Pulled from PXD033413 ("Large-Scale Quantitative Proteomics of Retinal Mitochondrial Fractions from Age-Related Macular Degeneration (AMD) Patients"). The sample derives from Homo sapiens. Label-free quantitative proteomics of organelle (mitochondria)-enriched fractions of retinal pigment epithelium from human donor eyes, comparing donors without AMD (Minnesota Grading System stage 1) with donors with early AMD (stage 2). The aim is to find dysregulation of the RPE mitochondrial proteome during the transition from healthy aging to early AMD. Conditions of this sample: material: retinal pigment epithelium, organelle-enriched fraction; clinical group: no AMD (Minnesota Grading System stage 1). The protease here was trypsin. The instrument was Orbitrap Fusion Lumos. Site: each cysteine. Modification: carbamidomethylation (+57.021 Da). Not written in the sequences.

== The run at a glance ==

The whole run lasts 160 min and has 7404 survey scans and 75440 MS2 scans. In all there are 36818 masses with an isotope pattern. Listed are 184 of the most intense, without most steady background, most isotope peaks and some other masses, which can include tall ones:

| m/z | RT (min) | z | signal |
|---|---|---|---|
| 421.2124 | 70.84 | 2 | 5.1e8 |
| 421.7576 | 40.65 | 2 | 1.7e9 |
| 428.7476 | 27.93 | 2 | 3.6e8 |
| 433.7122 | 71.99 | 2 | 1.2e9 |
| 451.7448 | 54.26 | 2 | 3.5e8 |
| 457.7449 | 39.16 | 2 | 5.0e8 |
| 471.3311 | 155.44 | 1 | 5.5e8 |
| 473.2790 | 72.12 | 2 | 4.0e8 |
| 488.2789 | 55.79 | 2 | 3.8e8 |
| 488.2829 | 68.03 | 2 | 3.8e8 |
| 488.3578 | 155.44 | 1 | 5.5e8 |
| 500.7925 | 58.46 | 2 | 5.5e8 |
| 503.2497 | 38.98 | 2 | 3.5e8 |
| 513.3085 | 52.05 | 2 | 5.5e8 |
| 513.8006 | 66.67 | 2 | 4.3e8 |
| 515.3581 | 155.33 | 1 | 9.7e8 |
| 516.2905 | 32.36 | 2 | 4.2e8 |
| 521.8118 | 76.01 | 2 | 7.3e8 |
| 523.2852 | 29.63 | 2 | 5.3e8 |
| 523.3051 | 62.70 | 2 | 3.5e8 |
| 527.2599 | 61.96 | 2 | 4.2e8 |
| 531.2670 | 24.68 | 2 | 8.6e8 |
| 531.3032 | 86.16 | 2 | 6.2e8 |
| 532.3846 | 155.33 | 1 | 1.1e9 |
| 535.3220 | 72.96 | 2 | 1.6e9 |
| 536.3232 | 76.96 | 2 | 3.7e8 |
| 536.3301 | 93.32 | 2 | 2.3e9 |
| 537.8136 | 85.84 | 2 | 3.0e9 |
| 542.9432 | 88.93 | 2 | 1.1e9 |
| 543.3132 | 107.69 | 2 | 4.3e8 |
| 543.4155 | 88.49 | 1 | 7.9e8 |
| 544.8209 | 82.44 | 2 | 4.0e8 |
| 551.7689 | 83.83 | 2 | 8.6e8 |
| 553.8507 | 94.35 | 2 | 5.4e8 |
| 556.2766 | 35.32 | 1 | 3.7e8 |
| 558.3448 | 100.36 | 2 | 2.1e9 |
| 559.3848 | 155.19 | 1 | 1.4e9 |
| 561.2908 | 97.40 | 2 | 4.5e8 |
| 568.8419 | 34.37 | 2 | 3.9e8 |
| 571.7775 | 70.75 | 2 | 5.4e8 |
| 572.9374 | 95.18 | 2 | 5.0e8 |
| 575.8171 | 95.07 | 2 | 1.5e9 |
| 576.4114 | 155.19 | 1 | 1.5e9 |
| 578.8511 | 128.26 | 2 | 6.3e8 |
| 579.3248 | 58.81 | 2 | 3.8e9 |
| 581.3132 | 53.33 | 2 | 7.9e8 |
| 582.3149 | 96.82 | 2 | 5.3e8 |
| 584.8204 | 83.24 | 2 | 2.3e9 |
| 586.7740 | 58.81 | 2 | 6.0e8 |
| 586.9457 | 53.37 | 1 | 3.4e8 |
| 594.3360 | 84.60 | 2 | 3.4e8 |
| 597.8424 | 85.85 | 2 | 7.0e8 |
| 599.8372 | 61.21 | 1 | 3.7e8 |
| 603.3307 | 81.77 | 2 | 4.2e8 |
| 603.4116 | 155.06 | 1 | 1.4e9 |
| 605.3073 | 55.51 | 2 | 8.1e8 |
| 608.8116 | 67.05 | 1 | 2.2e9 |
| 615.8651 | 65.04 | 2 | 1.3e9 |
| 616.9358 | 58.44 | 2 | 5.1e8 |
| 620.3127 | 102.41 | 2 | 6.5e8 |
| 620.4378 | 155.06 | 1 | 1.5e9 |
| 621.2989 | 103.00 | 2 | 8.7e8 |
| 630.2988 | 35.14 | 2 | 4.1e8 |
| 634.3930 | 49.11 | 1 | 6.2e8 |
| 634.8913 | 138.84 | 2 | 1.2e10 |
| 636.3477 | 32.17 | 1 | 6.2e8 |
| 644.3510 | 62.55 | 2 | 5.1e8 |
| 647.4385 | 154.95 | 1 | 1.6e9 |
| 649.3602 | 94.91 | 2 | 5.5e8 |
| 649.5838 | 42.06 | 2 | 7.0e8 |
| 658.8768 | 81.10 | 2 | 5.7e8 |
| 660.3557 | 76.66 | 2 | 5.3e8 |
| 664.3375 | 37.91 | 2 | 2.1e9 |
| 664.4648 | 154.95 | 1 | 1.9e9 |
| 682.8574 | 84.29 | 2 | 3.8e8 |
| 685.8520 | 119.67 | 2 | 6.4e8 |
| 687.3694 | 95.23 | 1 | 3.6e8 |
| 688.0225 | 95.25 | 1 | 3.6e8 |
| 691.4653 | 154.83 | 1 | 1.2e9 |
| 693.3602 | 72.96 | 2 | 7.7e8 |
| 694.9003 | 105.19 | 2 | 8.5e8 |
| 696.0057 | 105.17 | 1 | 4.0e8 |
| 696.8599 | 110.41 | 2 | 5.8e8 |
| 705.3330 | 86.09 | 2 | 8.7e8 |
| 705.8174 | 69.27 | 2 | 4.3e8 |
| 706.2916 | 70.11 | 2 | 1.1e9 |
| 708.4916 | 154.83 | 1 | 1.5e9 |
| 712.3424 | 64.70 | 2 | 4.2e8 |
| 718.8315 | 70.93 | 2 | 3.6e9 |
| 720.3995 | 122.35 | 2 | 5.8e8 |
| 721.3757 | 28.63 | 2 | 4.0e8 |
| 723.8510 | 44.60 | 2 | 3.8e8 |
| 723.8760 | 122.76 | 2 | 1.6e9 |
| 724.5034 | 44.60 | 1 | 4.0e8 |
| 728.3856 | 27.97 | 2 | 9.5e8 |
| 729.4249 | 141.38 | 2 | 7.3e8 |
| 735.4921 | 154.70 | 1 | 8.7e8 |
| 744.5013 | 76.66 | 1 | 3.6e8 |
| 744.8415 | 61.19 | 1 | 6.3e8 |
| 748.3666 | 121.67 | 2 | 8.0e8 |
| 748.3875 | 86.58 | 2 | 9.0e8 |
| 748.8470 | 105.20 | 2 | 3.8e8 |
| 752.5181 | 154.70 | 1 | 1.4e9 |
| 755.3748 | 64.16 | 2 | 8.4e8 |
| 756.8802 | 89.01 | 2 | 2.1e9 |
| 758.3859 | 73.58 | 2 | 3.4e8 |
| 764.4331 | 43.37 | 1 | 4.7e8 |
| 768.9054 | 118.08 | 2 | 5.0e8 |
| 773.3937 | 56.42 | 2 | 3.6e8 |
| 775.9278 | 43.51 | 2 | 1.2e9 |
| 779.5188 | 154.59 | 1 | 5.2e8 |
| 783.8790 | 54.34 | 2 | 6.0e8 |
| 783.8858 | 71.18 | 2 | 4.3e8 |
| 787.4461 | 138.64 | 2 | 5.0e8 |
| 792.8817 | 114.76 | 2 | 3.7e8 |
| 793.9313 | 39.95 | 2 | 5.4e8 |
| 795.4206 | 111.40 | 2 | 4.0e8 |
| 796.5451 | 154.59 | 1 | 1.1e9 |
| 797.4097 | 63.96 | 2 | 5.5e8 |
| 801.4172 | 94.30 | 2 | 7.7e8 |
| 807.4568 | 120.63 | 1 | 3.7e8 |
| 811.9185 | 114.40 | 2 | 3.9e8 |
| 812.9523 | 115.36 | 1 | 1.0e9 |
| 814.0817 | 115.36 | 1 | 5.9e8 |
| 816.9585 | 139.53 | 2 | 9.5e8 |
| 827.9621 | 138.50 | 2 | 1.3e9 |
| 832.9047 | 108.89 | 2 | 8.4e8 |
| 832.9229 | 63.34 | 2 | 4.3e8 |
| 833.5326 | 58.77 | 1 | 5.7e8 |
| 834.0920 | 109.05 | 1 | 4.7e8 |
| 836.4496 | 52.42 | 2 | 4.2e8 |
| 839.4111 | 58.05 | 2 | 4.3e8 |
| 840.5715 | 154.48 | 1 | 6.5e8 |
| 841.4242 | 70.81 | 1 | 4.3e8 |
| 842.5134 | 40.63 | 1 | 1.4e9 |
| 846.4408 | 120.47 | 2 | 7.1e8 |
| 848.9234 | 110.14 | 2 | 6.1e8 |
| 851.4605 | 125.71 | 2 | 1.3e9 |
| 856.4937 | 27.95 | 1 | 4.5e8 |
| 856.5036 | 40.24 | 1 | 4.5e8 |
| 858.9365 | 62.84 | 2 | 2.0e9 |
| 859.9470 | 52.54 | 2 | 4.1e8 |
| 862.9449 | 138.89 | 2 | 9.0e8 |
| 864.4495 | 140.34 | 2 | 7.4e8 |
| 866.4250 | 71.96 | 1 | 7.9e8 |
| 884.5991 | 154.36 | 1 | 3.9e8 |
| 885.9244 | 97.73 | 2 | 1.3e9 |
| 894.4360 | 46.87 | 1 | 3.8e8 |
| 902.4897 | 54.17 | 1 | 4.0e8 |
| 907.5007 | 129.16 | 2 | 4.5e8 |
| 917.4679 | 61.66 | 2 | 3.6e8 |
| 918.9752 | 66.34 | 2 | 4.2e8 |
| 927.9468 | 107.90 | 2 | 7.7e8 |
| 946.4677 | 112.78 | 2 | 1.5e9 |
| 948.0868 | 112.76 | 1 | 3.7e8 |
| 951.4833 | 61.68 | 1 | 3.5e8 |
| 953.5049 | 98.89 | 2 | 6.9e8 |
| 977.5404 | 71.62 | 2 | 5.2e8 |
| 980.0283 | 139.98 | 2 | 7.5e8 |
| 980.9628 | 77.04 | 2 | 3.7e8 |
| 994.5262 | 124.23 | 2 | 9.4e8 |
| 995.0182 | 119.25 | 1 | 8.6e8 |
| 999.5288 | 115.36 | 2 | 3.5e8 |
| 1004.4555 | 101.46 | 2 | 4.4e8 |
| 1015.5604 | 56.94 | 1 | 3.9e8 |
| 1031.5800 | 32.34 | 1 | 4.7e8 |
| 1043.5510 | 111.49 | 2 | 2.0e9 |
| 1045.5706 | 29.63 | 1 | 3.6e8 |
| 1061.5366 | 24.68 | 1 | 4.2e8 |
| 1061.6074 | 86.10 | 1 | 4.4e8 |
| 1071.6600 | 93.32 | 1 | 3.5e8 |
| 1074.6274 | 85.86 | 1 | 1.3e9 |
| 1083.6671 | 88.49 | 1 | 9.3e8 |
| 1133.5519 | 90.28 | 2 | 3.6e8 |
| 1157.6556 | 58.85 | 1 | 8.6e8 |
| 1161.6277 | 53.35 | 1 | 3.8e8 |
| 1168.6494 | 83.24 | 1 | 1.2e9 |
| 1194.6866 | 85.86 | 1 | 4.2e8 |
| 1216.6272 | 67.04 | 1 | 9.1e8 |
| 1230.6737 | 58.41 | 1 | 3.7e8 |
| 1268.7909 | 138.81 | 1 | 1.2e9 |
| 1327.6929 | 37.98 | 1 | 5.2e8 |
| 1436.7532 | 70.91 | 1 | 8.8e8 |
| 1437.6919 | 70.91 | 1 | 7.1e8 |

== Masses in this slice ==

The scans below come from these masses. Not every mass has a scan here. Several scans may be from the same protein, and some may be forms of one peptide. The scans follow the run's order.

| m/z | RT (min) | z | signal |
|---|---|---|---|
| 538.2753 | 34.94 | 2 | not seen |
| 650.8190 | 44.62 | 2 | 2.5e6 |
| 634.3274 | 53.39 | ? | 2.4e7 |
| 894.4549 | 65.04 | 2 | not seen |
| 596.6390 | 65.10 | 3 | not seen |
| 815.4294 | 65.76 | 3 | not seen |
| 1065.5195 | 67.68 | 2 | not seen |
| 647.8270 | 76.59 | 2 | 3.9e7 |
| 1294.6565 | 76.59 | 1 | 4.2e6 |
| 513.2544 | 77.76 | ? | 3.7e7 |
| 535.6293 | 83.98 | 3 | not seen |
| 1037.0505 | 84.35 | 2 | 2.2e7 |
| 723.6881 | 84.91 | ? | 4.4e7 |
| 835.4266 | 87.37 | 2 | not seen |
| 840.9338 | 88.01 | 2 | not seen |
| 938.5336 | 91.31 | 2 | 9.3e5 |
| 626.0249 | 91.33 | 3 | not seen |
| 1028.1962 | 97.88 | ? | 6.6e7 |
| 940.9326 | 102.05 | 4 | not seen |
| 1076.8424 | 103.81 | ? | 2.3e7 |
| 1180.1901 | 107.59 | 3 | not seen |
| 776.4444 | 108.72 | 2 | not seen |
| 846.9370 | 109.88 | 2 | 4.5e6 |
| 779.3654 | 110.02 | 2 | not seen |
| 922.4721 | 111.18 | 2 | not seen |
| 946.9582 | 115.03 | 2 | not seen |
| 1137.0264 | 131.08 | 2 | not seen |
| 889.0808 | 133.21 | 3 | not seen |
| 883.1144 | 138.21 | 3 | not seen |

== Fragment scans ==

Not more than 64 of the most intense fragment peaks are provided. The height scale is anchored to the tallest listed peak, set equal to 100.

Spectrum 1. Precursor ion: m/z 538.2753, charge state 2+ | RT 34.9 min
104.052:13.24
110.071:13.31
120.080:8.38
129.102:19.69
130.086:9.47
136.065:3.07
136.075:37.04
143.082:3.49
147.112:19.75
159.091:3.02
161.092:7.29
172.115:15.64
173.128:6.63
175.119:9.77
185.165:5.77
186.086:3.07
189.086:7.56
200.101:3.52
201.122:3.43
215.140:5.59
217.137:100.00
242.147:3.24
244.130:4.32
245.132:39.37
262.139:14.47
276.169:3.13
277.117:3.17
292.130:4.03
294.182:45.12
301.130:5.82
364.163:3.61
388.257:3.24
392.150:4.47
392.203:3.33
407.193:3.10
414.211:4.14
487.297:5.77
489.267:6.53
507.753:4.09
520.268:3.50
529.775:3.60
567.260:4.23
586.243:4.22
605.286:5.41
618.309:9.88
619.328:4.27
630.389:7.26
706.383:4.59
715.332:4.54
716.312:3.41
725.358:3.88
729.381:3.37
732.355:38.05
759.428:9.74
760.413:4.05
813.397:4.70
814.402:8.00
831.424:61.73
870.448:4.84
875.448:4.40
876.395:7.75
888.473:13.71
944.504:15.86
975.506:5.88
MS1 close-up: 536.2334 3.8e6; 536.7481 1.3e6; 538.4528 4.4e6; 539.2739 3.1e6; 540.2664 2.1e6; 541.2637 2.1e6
ID: MLVNENEVK
Est. probability: 99%
Source protein: Disheveled-associated activator of morphogenesis 1 (DAAM1, Q9Y4D1)
Peak labels: y1 +K at 147.112, y4 +NEV at 489.267, y5 +E at 618.309, y6 +N at 732.355, y7 +V at 831.424, y8 +L at 944.504, b2 +ML at 245.132, y1-18 at 129.102, y1-17 at 130.086, y6-17 at 715.332, y7-17 at 814.402, a2 at 217.137, imm. M at 104.052

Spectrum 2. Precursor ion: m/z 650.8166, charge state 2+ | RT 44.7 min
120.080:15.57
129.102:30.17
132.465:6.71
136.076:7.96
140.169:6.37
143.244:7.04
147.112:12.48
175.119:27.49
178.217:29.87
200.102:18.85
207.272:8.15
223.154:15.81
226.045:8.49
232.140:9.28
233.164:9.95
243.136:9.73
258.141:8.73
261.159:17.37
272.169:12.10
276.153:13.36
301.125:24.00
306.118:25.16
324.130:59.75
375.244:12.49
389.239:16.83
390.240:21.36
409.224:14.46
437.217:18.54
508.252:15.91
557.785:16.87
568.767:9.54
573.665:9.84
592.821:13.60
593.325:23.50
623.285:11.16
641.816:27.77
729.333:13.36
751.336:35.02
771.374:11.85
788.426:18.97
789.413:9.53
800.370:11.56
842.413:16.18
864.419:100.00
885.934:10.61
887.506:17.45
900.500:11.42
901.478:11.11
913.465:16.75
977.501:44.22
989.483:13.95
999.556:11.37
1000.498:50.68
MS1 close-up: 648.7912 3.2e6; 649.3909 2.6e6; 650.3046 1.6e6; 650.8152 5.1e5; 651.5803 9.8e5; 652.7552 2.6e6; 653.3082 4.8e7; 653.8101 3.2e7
ID: EGHILQDFEGR
Est. probability: 99%
Source protein: Transforming growth factor-beta receptor-associated protein 1 (TGFBRAP1, Q8WUH2)
Peak labels: y1 +R at 175.119, y2 +G at 232.140, y4 +FE at 508.252, y5 +D at 623.285, y6 +Q at 751.336, y7 +L at 864.419, y8 +I at 977.501, y9^2 +H at 557.785, b3 +EGH at 324.130, b4 +I at 437.217, b3-18 at 306.118, prec-18^2 at 641.816, imm. F at 120.080

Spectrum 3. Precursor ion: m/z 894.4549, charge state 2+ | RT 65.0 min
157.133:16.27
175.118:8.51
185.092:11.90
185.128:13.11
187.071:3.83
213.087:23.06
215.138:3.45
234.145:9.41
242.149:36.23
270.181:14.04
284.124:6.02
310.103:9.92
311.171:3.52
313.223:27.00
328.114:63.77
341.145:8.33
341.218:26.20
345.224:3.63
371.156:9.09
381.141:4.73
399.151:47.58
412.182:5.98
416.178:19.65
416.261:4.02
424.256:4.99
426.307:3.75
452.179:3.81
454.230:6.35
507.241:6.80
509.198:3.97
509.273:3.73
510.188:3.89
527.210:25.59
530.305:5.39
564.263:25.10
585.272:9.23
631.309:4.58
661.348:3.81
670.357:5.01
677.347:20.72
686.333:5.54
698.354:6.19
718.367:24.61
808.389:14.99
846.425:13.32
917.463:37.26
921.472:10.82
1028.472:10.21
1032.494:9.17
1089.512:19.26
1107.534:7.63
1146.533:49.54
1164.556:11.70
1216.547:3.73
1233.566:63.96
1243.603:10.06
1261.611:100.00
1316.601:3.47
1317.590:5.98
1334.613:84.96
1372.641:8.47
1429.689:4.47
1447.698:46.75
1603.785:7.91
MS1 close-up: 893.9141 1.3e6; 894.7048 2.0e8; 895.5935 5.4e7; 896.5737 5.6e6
ID: AIGVLTSGGDAQGMNAAVR
Est. probability: 99%
Source protein: ATP-dependent 6-phosphofructokinase, liver type (PFKL, P17858) (or a close relative)
Peak labels: y1 +R at 175.118, y3 +AV at 345.224, y4 +A at 416.261, y5 +N at 530.305, y6 +M at 661.348, y7 +G at 718.367, y8 +Q at 846.425, y9 +A at 917.463, y10 +D at 1032.494, y11 +G at 1089.512, y12 +G at 1146.533, y13 +S at 1233.566, y14 +T at 1334.613, y15 +L at 1447.698, y17 +GV at 1603.785, b2 +AI at 185.128, b3 +G at 242.149, b4 +V at 341.218, b15 at 1372.641, y13-17 at 1216.547, y14-18 at 1316.601, y14-17 at 1317.590, y15-18 at 1429.689, a2 at 157.133, a4 at 313.223, internal-DA at 187.071, internal-LT at 215.138, internal-IGV at 270.181

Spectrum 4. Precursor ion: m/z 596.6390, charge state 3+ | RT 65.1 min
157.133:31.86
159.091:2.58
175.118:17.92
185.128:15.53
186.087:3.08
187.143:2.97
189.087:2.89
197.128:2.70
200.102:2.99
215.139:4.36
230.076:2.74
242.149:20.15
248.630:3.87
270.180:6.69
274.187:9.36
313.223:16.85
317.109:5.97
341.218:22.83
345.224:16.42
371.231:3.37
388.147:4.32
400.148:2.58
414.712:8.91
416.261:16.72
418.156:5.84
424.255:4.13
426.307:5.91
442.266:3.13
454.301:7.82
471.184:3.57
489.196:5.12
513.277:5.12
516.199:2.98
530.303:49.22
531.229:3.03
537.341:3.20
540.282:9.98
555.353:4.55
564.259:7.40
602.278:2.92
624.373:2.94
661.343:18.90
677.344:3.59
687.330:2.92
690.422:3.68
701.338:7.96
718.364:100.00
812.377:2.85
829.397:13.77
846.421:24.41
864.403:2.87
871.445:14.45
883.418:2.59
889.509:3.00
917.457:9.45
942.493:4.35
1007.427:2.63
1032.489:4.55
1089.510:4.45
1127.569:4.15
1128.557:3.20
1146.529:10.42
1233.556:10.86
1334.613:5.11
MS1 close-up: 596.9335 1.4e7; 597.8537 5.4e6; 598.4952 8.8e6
Same neutral mass as scan 3, at another charge and at about the same time. The peaks in common include that scan's y7, y8, y9, y10, y11, y12, y13 and y14.
ID: AIGVLTSGGDAQGMNAAVR
Est. probability: 99%
Source protein: ATP-dependent 6-phosphofructokinase, liver type (PFKL, P17858) (or a close relative)
Peak labels: y1 +R at 175.118, y2 +V at 274.187, y3 +A at 345.224, y4 +A at 416.261, y5 +N at 530.303, y6 +M at 661.343, y7 +G at 718.364, y8 +Q at 846.421, y9 +A at 917.457, y10 +D at 1032.489, y11 +G at 1089.510, y12 +G at 1146.529, y13 +S at 1233.556, y14 +T at 1334.613, b2 +AI at 185.128, b3 +G at 242.149, b4 +V at 341.218, b5 +L at 454.301, b6 +T at 555.353, b10 at 871.445, b11 +A at 942.493, b13 +QG at 1127.569, y5-17 at 513.277, y7-17 at 701.338, y8-17 at 829.397, b6-18 at 537.341, b7-18 at 624.373, a2 at 157.133, a4 at 313.223, a5 at 426.307, internal-QG at 186.087, internal-LT-28 at 187.143, internal-TS at 189.087, internal-LT-18 at 197.128, internal-AQ at 200.102, internal-LT at 215.139, internal-GGD at 230.076, internal-IGV at 270.180, internal-SGGD at 317.109, internal-GVLT at 371.231

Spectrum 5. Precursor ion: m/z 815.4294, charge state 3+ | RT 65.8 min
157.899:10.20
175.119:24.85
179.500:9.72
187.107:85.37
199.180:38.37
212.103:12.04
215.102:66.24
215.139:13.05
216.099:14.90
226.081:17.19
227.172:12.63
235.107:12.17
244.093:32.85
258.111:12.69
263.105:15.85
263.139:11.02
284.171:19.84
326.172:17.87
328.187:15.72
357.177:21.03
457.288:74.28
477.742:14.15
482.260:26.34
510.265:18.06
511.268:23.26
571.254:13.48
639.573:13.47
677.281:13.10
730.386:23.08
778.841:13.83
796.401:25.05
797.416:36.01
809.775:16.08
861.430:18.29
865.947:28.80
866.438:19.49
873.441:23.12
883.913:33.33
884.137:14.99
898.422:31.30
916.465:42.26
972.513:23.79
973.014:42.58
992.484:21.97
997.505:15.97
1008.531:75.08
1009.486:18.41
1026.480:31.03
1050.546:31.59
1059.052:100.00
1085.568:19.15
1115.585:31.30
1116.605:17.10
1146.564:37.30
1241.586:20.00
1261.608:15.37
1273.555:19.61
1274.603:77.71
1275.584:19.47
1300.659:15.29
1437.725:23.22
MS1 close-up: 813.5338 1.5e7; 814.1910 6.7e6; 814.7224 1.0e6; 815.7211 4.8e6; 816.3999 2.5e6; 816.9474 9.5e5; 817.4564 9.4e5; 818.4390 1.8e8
ID: DVITALTHRPWSLSHTGDGKPR
Est. probability: 99%
Source protein: Glycerophosphodiester phosphodiesterase 1 (GDE1, Q9NZC3)
Peak labels: y1 +R at 175.119, y4 +GKP at 457.288, y7 +TGD at 730.386, y9^2 +SH at 477.742, y13 at 1437.725, y14^2 +R at 797.416, y15^2 +H at 865.947, y16^2 +T at 916.465, y17^2 +L at 973.014, y18^2 +A at 1008.531, y19^2 +T at 1059.052, b2 +DV at 215.102, b3 +I at 328.187, b5-18 at 482.260, a2 at 187.107, internal-IT at 215.139

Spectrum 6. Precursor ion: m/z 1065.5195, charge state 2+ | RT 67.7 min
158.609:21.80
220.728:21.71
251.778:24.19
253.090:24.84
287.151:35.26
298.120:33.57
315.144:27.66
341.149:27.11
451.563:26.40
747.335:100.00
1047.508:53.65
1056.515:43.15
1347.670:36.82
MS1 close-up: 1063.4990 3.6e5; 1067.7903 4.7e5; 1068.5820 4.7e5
ID: QWVSSGHTLLTATPQDMEK selected as M+1
Est. probability: 60%
Source protein: Liprin-beta-2 (PPFIBP2, Q8ND30), if the peptide is right
Peak labels: y6 at 747.335, y12 at 1347.670, b2 +QW at 315.144, b2-17 at 298.120, a2 at 287.151, prec-17^2 at 1056.515

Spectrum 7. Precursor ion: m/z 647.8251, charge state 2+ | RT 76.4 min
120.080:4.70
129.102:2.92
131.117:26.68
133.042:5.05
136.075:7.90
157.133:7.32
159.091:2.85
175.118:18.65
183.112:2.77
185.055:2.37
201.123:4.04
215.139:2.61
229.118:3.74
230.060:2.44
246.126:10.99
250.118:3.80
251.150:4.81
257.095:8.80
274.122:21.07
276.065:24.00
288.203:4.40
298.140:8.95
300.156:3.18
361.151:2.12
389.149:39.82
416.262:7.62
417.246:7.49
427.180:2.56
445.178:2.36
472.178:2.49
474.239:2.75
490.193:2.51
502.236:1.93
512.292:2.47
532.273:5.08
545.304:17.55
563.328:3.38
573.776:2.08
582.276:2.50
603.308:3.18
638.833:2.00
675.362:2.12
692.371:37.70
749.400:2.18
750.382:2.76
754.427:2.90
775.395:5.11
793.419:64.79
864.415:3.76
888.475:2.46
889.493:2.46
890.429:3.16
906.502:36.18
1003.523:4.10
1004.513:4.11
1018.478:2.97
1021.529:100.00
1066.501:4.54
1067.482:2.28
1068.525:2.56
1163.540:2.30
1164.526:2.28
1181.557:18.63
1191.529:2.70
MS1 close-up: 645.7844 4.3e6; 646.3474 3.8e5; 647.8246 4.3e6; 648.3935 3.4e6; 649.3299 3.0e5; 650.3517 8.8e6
ID: LCDLTFEQIR
Est. probability: 99%
Source protein: Glycerophosphodiester phosphodiesterase 1 (GDE1, Q9NZC3)
Peak labels: y1 +R at 175.118, y2 +I at 288.203, y3 +Q at 416.262, y4 +E at 545.304, y5 +F at 692.371, y6 +T at 793.419, y7 +L at 906.502, y8 +D at 1021.529, y9 +C at 1181.557, b2 +LC at 274.122, b3 +D at 389.149, b4 +L at 502.236, y8-18 at 1003.523, y9-18 at 1163.540, y9-17 at 1164.526, y9-18^2 at 582.276, a2 at 246.126, a3 at 361.151, a4 at 474.239, internal-DL-28 at 201.123, internal-LT at 215.139, internal-DL at 229.118, internal-CD at 276.065, internal-CDLT at 490.193, imm. F at 120.080, imm. C(cam) at 133.042

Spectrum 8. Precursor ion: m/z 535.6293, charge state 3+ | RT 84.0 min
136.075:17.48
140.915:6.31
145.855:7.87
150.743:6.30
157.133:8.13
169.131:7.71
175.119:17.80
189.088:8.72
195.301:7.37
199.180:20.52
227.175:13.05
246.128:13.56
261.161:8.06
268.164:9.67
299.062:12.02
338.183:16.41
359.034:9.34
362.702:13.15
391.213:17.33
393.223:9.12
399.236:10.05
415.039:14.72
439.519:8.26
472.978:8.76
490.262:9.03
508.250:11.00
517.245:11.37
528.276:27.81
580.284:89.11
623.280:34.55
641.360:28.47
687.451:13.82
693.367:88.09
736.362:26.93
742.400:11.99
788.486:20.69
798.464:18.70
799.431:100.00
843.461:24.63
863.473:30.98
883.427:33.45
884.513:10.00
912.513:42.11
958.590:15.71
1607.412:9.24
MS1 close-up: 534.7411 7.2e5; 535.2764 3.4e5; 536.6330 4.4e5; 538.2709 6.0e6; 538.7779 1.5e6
ID: RIEELTGLLNQYR
Est. probability: 99%
Source protein: Liprin-beta-2 (PPFIBP2, Q8ND30)
Peak labels: y1 +R at 175.119, y2 +Y at 338.183, y4 +NQ at 580.284, y5 +L at 693.367, y7 +GL at 863.473, b3 +RIE at 399.236, b4 +E at 528.276, b5 +L at 641.360, b7 +TG at 799.431, b8 +L at 912.513, b6-18^2 at 362.702, b7-18^2 at 391.213, a8 at 884.513, internal-LL-28 at 199.180, internal-LL at 227.175, imm. Y at 136.075
Probable second peptide in the scan: TSFLDDAFR [z=2] - b2 at 189.088, y3 at 393.223, y4 at 508.250, y5 at 623.280, y6 at 736.362, y7 at 883.427

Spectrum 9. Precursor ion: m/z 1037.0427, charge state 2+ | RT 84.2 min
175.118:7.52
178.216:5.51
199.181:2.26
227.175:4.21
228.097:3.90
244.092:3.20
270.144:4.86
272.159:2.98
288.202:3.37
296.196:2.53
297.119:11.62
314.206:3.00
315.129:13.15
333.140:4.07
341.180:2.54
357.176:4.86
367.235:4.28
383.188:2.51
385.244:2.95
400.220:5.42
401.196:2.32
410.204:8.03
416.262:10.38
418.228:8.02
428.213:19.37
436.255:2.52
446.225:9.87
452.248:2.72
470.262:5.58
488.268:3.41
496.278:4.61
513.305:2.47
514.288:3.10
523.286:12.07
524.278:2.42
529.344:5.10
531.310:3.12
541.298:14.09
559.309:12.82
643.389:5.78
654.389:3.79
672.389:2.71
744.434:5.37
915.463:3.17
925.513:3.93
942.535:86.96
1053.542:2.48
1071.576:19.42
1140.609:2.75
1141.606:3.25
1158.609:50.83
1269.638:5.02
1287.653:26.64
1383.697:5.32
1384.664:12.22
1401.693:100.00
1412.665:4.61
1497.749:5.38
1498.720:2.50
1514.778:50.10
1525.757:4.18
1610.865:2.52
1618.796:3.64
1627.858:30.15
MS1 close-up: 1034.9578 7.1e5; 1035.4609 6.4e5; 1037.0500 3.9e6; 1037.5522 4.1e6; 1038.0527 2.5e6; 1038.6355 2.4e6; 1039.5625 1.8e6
ID: TLQLTSDSELAQVSSPQLR
Est. probability: 30%
Close rivals: EARALSLTRALEEEQEAR selected as M+1 (25%)
More than one peptide fits the precursor and some of the fragments.
Source protein: RING finger protein 17 (RNF17, Q9BXT8), if the peptide is right
Peak labels for the first candidate: y1 +R at 175.118, y2 +L at 288.202, y3 +Q at 416.262, y4 +P at 513.305, b12 at 1287.653, y10-17^2 at 541.298, b12-18 at 1269.638

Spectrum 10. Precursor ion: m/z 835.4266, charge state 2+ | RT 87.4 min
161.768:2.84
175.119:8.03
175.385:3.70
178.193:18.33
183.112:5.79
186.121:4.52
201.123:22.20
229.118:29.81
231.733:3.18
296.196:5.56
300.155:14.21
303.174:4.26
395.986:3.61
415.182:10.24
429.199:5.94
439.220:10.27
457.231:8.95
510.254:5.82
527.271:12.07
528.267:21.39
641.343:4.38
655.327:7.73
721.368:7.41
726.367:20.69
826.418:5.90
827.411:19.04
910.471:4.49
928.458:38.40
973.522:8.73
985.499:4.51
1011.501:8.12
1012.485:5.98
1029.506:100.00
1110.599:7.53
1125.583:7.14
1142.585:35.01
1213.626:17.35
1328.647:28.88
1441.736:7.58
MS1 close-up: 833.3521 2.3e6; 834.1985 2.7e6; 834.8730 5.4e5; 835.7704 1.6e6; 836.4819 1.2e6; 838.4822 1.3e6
ID: EVIDAITTTAQSHQR
Est. probability: 99%
Source protein: ATP-dependent 6-phosphofructokinase, liver type (PFKL, P17858)
Peak labels: y1 +R at 175.119, y2 +Q at 303.174, y4 +SH at 527.271, y5 +Q at 655.327, y6 +A at 726.367, y7 +T at 827.411, y8 +T at 928.458, y9 +T at 1029.506, y10 +I at 1142.585, y11 +A at 1213.626, y12 +D at 1328.647, y13 +I at 1441.736, y13^2 at 721.368, b2 +EV at 229.118, b4 +ID at 457.231, b5 +A at 528.267, b6 +I at 641.343, y9-18 at 1011.501, y9-17 at 1012.485, b4-18 at 439.220, b5-18 at 510.254, b11-18 at 1125.583, a2 at 201.123, prec-18^2 at 826.418, internal-IDA at 300.155

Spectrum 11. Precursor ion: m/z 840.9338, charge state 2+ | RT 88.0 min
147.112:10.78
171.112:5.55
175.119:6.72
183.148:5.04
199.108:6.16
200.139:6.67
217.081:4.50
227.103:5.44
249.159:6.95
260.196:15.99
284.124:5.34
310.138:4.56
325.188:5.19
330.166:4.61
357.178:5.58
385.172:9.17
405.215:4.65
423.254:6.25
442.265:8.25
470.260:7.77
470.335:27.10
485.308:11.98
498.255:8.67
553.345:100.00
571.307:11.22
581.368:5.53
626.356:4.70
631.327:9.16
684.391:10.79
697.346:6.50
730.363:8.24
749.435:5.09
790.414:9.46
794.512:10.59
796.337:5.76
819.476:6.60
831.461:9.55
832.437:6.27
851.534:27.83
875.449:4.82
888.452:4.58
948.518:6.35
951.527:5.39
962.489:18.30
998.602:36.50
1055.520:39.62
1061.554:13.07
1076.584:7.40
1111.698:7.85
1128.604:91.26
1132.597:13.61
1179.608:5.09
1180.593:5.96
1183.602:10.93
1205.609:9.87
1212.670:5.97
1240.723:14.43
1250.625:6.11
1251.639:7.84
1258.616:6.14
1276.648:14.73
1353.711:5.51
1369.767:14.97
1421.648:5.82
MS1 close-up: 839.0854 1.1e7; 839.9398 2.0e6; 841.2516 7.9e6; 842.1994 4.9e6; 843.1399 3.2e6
ID: TPEGLKPLDCFYLK
Est. probability: 99%
Source protein: Myelin regulatory factor (MYRF, Q9Y2G1)
Peak labels: y1 +K at 147.112, y2 +L at 260.196, y3 +Y at 423.254, y5 +CF at 730.363, y8 +PLD at 1055.520, y9 +K at 1183.602, y11 +GL at 1353.711, y13^2 +PE at 790.414, b2 +TP at 199.108, b4 +EG at 385.172, b5 +L at 498.255, b6 +K at 626.356, b9 +PLD at 951.527, b11 +CF at 1258.616, b3-18 at 310.138, b8-17 at 819.476, a2 at 171.112, a4 at 357.178, a5 at 470.260, prec-17^2 at 832.437, internal-PEG at 284.124, internal-PLDCFY at 796.337
Probable second peptide in the scan: IAKEEIFGPVQPILK [z=2] - b4 at 442.265, y4 at 470.335, b5 at 571.307, b6 at 684.391, y7 at 794.512, b7 at 831.461, y8 at 851.534, y9 at 998.602, y11 at 1240.723, y12 at 1369.767

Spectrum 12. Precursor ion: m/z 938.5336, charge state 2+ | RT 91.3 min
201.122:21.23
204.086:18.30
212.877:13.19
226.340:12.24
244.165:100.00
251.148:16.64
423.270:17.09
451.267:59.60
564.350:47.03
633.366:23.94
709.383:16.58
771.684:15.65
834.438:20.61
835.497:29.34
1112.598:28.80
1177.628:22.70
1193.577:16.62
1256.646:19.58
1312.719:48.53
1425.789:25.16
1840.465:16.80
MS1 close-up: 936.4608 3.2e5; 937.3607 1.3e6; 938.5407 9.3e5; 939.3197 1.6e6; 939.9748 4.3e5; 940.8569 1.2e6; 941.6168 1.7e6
ID: SLIHLSLANNNLQTLPK
Est. probability: 90%
Source protein: Leucine-rich glioma-inactivated protein 1 (LGI1, O95970)
Peak labels: y2 +PK at 244.165, y10 at 1112.598, y12 +SL at 1312.719, y13 +L at 1425.789, b2 +SL at 201.122, b4 +IH at 451.267, b5 +L at 564.350, b8 +SLA at 835.497, b11 +NNN at 1177.628, b6-18 at 633.366, a4 at 423.270, internal-IH at 251.148

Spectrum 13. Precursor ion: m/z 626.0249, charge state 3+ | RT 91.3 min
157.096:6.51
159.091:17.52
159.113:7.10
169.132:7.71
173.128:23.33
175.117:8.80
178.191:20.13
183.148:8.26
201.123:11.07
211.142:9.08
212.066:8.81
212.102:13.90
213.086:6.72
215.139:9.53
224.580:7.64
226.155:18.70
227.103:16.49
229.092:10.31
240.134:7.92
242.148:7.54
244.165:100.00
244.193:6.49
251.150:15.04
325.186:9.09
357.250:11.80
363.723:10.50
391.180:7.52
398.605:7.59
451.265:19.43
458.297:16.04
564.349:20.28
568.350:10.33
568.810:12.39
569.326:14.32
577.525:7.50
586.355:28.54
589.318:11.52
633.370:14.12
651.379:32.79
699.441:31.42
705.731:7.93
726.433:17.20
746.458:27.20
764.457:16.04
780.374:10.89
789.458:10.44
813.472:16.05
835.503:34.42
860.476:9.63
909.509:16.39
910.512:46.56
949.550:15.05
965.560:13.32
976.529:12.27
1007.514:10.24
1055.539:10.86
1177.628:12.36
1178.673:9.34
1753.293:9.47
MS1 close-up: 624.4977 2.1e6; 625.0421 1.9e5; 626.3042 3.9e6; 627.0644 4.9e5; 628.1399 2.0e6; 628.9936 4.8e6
The same neutral mass as scan 12, at another charge and at about the same time. The peaks in common include scan 12's b2, b4, b5, b8, b11 and y2.
ID: SLIHLSLANNNLQTLPK
Est. probability: 99%
Source protein: Leucine-rich glioma-inactivated protein 1 (LGI1, O95970)
Peak labels: y2 +PK at 244.165, y3 +L at 357.250, y4 +T at 458.297, y5 +Q at 586.355, y6 +L at 699.441, b2 +SL at 201.123, b4 +IH at 451.265, b5 +L at 564.349, b6 +S at 651.379, b7 +L at 764.457, b8 +A at 835.503, b9 +N at 949.550, b11 +NN at 1177.628, b11^2 at 589.318, y2-18 at 226.155, y5-17 at 569.326, y8-18 at 909.509, b6-18 at 633.370, b7-18 at 746.458, a2 at 173.128, internal-LP-28 at 183.148, internal-LP at 211.142, internal-TL at 215.139, internal-NN at 229.092, internal-LQ at 242.148, internal-IH at 251.150

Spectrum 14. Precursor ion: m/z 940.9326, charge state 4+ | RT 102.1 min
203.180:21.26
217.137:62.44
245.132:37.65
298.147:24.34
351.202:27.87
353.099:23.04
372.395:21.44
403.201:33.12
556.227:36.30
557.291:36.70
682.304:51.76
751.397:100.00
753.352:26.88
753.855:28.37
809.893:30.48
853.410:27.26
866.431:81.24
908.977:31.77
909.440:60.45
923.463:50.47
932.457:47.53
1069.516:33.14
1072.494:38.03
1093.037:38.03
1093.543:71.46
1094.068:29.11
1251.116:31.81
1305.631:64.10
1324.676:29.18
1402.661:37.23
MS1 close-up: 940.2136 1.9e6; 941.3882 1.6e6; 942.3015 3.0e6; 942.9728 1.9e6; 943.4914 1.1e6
ID: MLGTPEEAESSEDEAGPWILLSDDKGDHPPPPESK
Est. probability: 60%
Source protein: Rab-interacting lysosomal protein (RILP, Q96NA2), if the peptide is right
Peak labels: y5 at 557.291, y7 +PP at 751.397, y14^2 at 753.352, y15^2 +L at 809.893, y16^2 +L at 866.431, y20^2 at 1093.037, b2 +ML at 245.132, b4 +GT at 403.201, a2 at 217.137, internal-PEEAE at 556.227, y14^2 13C at 753.855, y20^2 13C at 1093.543

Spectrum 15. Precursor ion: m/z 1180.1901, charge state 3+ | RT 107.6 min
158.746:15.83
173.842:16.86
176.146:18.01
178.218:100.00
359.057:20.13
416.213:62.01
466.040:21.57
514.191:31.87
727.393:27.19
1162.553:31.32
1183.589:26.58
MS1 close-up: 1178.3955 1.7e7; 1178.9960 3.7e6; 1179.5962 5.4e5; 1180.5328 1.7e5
ID: DTESGWDDTAVVNDLSSTSSGTESGPQSPLTPDGK selected as M+1
Est. probability: 60%
Source protein: Liprin-beta-2 (PPFIBP2, Q8ND30), if the peptide is right
Peak labels: y4 at 416.213, y7 +PLT at 727.393, y12 at 1183.589

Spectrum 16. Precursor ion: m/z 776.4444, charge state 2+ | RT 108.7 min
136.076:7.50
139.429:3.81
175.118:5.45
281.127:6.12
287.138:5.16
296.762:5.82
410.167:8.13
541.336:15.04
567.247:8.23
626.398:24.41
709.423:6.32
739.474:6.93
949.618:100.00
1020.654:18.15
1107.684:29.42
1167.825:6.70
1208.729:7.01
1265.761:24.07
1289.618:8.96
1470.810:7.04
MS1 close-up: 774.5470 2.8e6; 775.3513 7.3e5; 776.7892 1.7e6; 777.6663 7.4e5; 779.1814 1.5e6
ID: SAQGTSAPLLPLLQR
Est. probability: 99%
Source protein: E3 ubiquitin-protein ligase HERC2 (HERC2, O95714)
Peak labels: y1 +R at 175.118, y5 at 626.398, y6 +L at 739.474, y8 +PL at 949.618, y9 +A at 1020.654, y10 +S at 1107.684, y11 +T at 1208.729, y12 +G at 1265.761, b3 +SAQ at 287.138

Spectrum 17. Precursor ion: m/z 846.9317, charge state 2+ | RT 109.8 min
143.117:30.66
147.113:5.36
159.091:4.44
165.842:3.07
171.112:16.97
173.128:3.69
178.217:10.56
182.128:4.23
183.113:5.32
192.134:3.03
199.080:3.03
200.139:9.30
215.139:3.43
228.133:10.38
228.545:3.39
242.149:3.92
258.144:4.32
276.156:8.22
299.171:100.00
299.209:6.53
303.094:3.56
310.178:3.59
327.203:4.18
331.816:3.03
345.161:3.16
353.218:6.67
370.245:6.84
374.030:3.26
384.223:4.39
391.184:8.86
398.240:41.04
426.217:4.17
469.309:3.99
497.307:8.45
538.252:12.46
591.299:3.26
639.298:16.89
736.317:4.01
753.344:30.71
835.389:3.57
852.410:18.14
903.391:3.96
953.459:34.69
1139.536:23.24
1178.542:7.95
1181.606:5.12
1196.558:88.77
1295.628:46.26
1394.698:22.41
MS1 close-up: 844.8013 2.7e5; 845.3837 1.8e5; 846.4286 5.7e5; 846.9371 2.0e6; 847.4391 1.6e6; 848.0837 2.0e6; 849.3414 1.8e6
ID: GIQVVGWTVNTFDEK
Est. probability: 99%
Source protein: Glycerophosphodiester phosphodiesterase 1 (GDE1, Q9NZC3)
Peak labels: y1 +K at 147.113, y2 +E at 276.156, y3 +D at 391.184, y4 +F at 538.252, y5 +T at 639.298, y6 +N at 753.344, y7 +V at 852.410, y8 +T at 953.459, y9 +W at 1139.536, y10 +G at 1196.558, y11 +V at 1295.628, y12 +V at 1394.698, b2 +GI at 171.112, b3 +Q at 299.171, b4 +V at 398.240, b5 +V at 497.307, y2-18 at 258.144, y6-17 at 736.317, y7-17 at 835.389, y10-18 at 1178.542, a2 at 143.117, a4 at 370.245, internal-QV-28 at 200.139, internal-QV at 228.133, internal-IQ at 242.149, internal-QVV at 327.203, internal-QVVG at 384.223, imm. W at 159.091

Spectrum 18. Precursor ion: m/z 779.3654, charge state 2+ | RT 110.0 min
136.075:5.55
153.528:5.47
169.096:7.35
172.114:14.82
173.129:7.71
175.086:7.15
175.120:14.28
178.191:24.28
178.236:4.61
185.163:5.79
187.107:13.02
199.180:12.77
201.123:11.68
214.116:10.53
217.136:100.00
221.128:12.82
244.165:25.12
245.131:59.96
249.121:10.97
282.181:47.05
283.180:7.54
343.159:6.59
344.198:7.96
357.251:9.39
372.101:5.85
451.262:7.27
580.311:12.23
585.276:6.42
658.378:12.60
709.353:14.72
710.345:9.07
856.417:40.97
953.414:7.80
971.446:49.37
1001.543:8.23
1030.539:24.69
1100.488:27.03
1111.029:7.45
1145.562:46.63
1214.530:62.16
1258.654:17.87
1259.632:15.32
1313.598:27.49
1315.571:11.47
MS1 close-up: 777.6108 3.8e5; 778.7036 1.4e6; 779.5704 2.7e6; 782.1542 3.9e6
ID: MLVNEN(deam)FEEYLR
Est. probability: 99%
Source protein: Retinol-binding protein 1 (RBP1, P09455)
Peak labels: y1 +R at 175.120, y3 +YL at 451.262, y4 +E at 580.311, y5 +E at 709.353, y6 +F at 856.417, y7 +N(deam) at 971.446, y8 +E at 1100.488, y9 +N at 1214.530, y10 +V at 1313.598, b2 +ML at 245.131, b3 +V at 344.198, a2 at 217.136, internal-VN at 214.116, internal-VNE at 343.159, imm. Y at 136.075

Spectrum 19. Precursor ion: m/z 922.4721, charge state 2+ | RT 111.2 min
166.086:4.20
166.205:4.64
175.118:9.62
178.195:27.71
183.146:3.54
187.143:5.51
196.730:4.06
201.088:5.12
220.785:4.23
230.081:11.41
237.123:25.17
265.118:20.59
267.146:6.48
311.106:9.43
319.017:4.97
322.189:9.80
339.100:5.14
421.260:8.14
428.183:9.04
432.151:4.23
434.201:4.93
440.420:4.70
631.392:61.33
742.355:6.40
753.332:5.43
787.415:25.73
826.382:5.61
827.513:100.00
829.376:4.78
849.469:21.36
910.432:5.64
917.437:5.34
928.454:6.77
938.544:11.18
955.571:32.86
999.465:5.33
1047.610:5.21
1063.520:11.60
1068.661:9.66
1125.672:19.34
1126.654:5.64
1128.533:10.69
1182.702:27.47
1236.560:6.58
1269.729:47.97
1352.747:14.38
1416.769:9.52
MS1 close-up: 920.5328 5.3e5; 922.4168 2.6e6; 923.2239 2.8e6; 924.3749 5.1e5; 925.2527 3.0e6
ID: TYYM(ox)SGGLQPVPIVFR
Est. probability: 99%
Source protein: Pyruvate dehydrogenase E1 component subunit beta, mitochondrial (PDHB, P11177)
Peak labels: y1 +R at 175.118, y2 +F at 322.189, y3 +V at 421.260, y5 +PI at 631.392, y7 +PV at 827.513, y8 +Q at 955.571, y9 +L at 1068.661, y10 +G at 1125.672, y11 +G at 1182.702, y12 +S at 1269.729, y13 +M(ox) at 1416.769, b2 +TY at 265.118, b3 +Y at 428.183, y8-17 at 938.544, a2 at 237.123, internal-YM(ox) at 311.106

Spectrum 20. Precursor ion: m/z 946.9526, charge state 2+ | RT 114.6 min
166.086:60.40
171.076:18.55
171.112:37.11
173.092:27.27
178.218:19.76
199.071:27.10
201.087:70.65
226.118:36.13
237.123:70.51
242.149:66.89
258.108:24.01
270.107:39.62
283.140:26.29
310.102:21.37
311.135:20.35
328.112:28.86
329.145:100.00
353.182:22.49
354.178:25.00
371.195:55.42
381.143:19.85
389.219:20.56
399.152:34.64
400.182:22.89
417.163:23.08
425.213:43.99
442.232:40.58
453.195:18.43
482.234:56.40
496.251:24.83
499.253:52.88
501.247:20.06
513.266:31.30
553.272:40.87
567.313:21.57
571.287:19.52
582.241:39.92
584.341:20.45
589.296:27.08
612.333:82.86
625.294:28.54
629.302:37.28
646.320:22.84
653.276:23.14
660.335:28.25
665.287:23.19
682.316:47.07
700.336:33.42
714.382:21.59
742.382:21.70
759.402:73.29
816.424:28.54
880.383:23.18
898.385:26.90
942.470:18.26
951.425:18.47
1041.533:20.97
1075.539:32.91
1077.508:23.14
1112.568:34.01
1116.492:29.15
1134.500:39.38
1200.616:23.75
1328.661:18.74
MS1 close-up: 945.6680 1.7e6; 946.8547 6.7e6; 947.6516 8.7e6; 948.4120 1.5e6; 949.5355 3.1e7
ID: not identified
Several fragments fit a peptide of similar m/z: AVAEQLFGPQAQAENTAF [z=2] - y1 at 166.086, b2 at 171.112, y2 at 237.123, b3 at 242.149, b4 at 371.195, b5 at 499.253, b6 at 612.333, b7 at 759.402, b8 at 816.424, b10 at 1041.533, b11 at 1112.568

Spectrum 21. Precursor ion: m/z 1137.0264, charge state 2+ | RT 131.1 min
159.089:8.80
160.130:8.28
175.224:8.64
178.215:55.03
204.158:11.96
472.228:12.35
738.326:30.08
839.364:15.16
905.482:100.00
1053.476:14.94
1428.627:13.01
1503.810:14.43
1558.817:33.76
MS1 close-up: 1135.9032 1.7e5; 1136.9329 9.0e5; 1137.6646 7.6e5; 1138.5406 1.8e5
ID: LTGMQNSLMMLVDTPDYSEK
Est. probability: 60%
Source protein: Conserved oligomeric Golgi complex subunit 7 (COG7, P83436), if the peptide is right
Peak labels: y6 at 738.326, y7 +T at 839.364, y9 +VD at 1053.476, y12 +MML at 1428.627

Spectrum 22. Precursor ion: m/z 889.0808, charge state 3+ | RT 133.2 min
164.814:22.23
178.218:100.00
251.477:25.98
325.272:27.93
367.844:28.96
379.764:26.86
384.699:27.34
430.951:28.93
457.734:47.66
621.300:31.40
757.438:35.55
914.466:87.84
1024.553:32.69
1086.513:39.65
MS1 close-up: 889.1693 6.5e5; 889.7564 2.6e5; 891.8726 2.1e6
ID: none found

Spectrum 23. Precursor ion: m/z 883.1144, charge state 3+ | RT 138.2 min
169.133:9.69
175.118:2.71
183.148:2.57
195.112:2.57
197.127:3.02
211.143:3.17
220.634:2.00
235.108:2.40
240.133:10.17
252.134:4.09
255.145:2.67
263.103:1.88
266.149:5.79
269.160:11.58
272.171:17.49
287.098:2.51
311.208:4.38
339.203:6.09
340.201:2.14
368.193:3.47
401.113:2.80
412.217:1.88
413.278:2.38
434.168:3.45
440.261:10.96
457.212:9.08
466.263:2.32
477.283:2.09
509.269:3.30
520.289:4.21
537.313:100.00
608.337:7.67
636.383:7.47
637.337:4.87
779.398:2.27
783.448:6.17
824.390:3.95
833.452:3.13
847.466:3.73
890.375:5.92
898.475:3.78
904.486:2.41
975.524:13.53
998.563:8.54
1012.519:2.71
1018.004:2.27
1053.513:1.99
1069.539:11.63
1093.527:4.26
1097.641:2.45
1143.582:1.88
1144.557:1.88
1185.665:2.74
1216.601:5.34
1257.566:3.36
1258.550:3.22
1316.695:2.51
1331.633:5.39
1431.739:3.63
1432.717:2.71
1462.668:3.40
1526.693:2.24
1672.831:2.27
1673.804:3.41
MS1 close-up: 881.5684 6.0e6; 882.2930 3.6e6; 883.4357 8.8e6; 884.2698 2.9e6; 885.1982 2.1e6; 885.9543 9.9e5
ID: unidentified

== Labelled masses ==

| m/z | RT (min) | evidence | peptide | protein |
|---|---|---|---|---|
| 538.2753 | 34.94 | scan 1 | MLVNENEVK | DAAM1 |
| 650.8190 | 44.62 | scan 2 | EGHILQDFEGR | TGFBRAP1 |
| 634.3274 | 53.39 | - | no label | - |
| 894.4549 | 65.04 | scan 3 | AIGVLTSGGDAQGMNAAVR | PFKL (or a close relative) |
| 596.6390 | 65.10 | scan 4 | AIGVLTSGGDAQGMNAAVR | PFKL (or a close relative) |
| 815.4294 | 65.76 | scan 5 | DVITALTHRPWSLSHTGDGKPR | GDE1 |
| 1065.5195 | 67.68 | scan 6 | QWVSSGHTLLTATPQDMEK selected as M+1 (uncertain) | PPFIBP2, if the peptide is right |
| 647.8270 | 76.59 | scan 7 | LCDLTFEQIR | GDE1 |
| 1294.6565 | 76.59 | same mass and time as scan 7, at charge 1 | LCDLTFEQIR | GDE1 |
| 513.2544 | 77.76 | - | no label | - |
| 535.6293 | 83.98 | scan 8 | RIEELTGLLNQYR | PPFIBP2 |
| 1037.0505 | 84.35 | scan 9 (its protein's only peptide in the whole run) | TLQLTSDSELAQVSSPQLR (only a guess) | RNF17, if the peptide is right (rests on one peptide) |
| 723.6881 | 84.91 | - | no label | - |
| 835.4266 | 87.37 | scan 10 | EVIDAITTTAQSHQR | PFKL |
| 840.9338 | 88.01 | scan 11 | TPEGLKPLDCFYLK | MYRF |
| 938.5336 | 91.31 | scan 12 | SLIHLSLANNNLQTLPK | LGI1 |
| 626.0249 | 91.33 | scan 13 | SLIHLSLANNNLQTLPK | LGI1 |
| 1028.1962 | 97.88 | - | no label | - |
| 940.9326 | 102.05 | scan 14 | MLGTPEEAESSEDEAGPWILLSDDKGDHPPPPESK (uncertain) | RILP, if the peptide is right |
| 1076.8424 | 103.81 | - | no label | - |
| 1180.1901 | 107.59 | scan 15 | DTESGWDDTAVVNDLSSTSSGTESGPQSPLTPDGK selected as M+1 (uncertain) | PPFIBP2, if the peptide is right |
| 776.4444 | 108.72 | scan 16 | SAQGTSAPLLPLLQR | HERC2 |
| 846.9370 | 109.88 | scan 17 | GIQVVGWTVNTFDEK | GDE1 |
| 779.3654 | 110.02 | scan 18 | MLVNEN(deam)FEEYLR | RBP1 |
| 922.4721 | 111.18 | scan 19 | TYYM(ox)SGGLQPVPIVFR | PDHB |
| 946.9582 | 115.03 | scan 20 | no label | - |
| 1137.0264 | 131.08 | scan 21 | LTGMQNSLMMLVDTPDYSEK (uncertain) | COG7, if the peptide is right |
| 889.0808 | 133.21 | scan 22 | no label | - |
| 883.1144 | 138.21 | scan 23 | no label | - |

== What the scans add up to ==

- Scans 3, 4 and 10: 2 peptides of ATP-dependent 6-phosphofructokinase, liver type (PFKL, P17858). These scans cover residues 17-35 and 187-201 of its 780 residues. 1 of the peptides could also come from a close relative.
- Scans 5, 7 and 17: 3 peptides of Glycerophosphodiester phosphodiesterase 1 (GDE1, Q9NZC3). These scans cover residues 126-135, 219-240 and 293-307 of its 331 residues.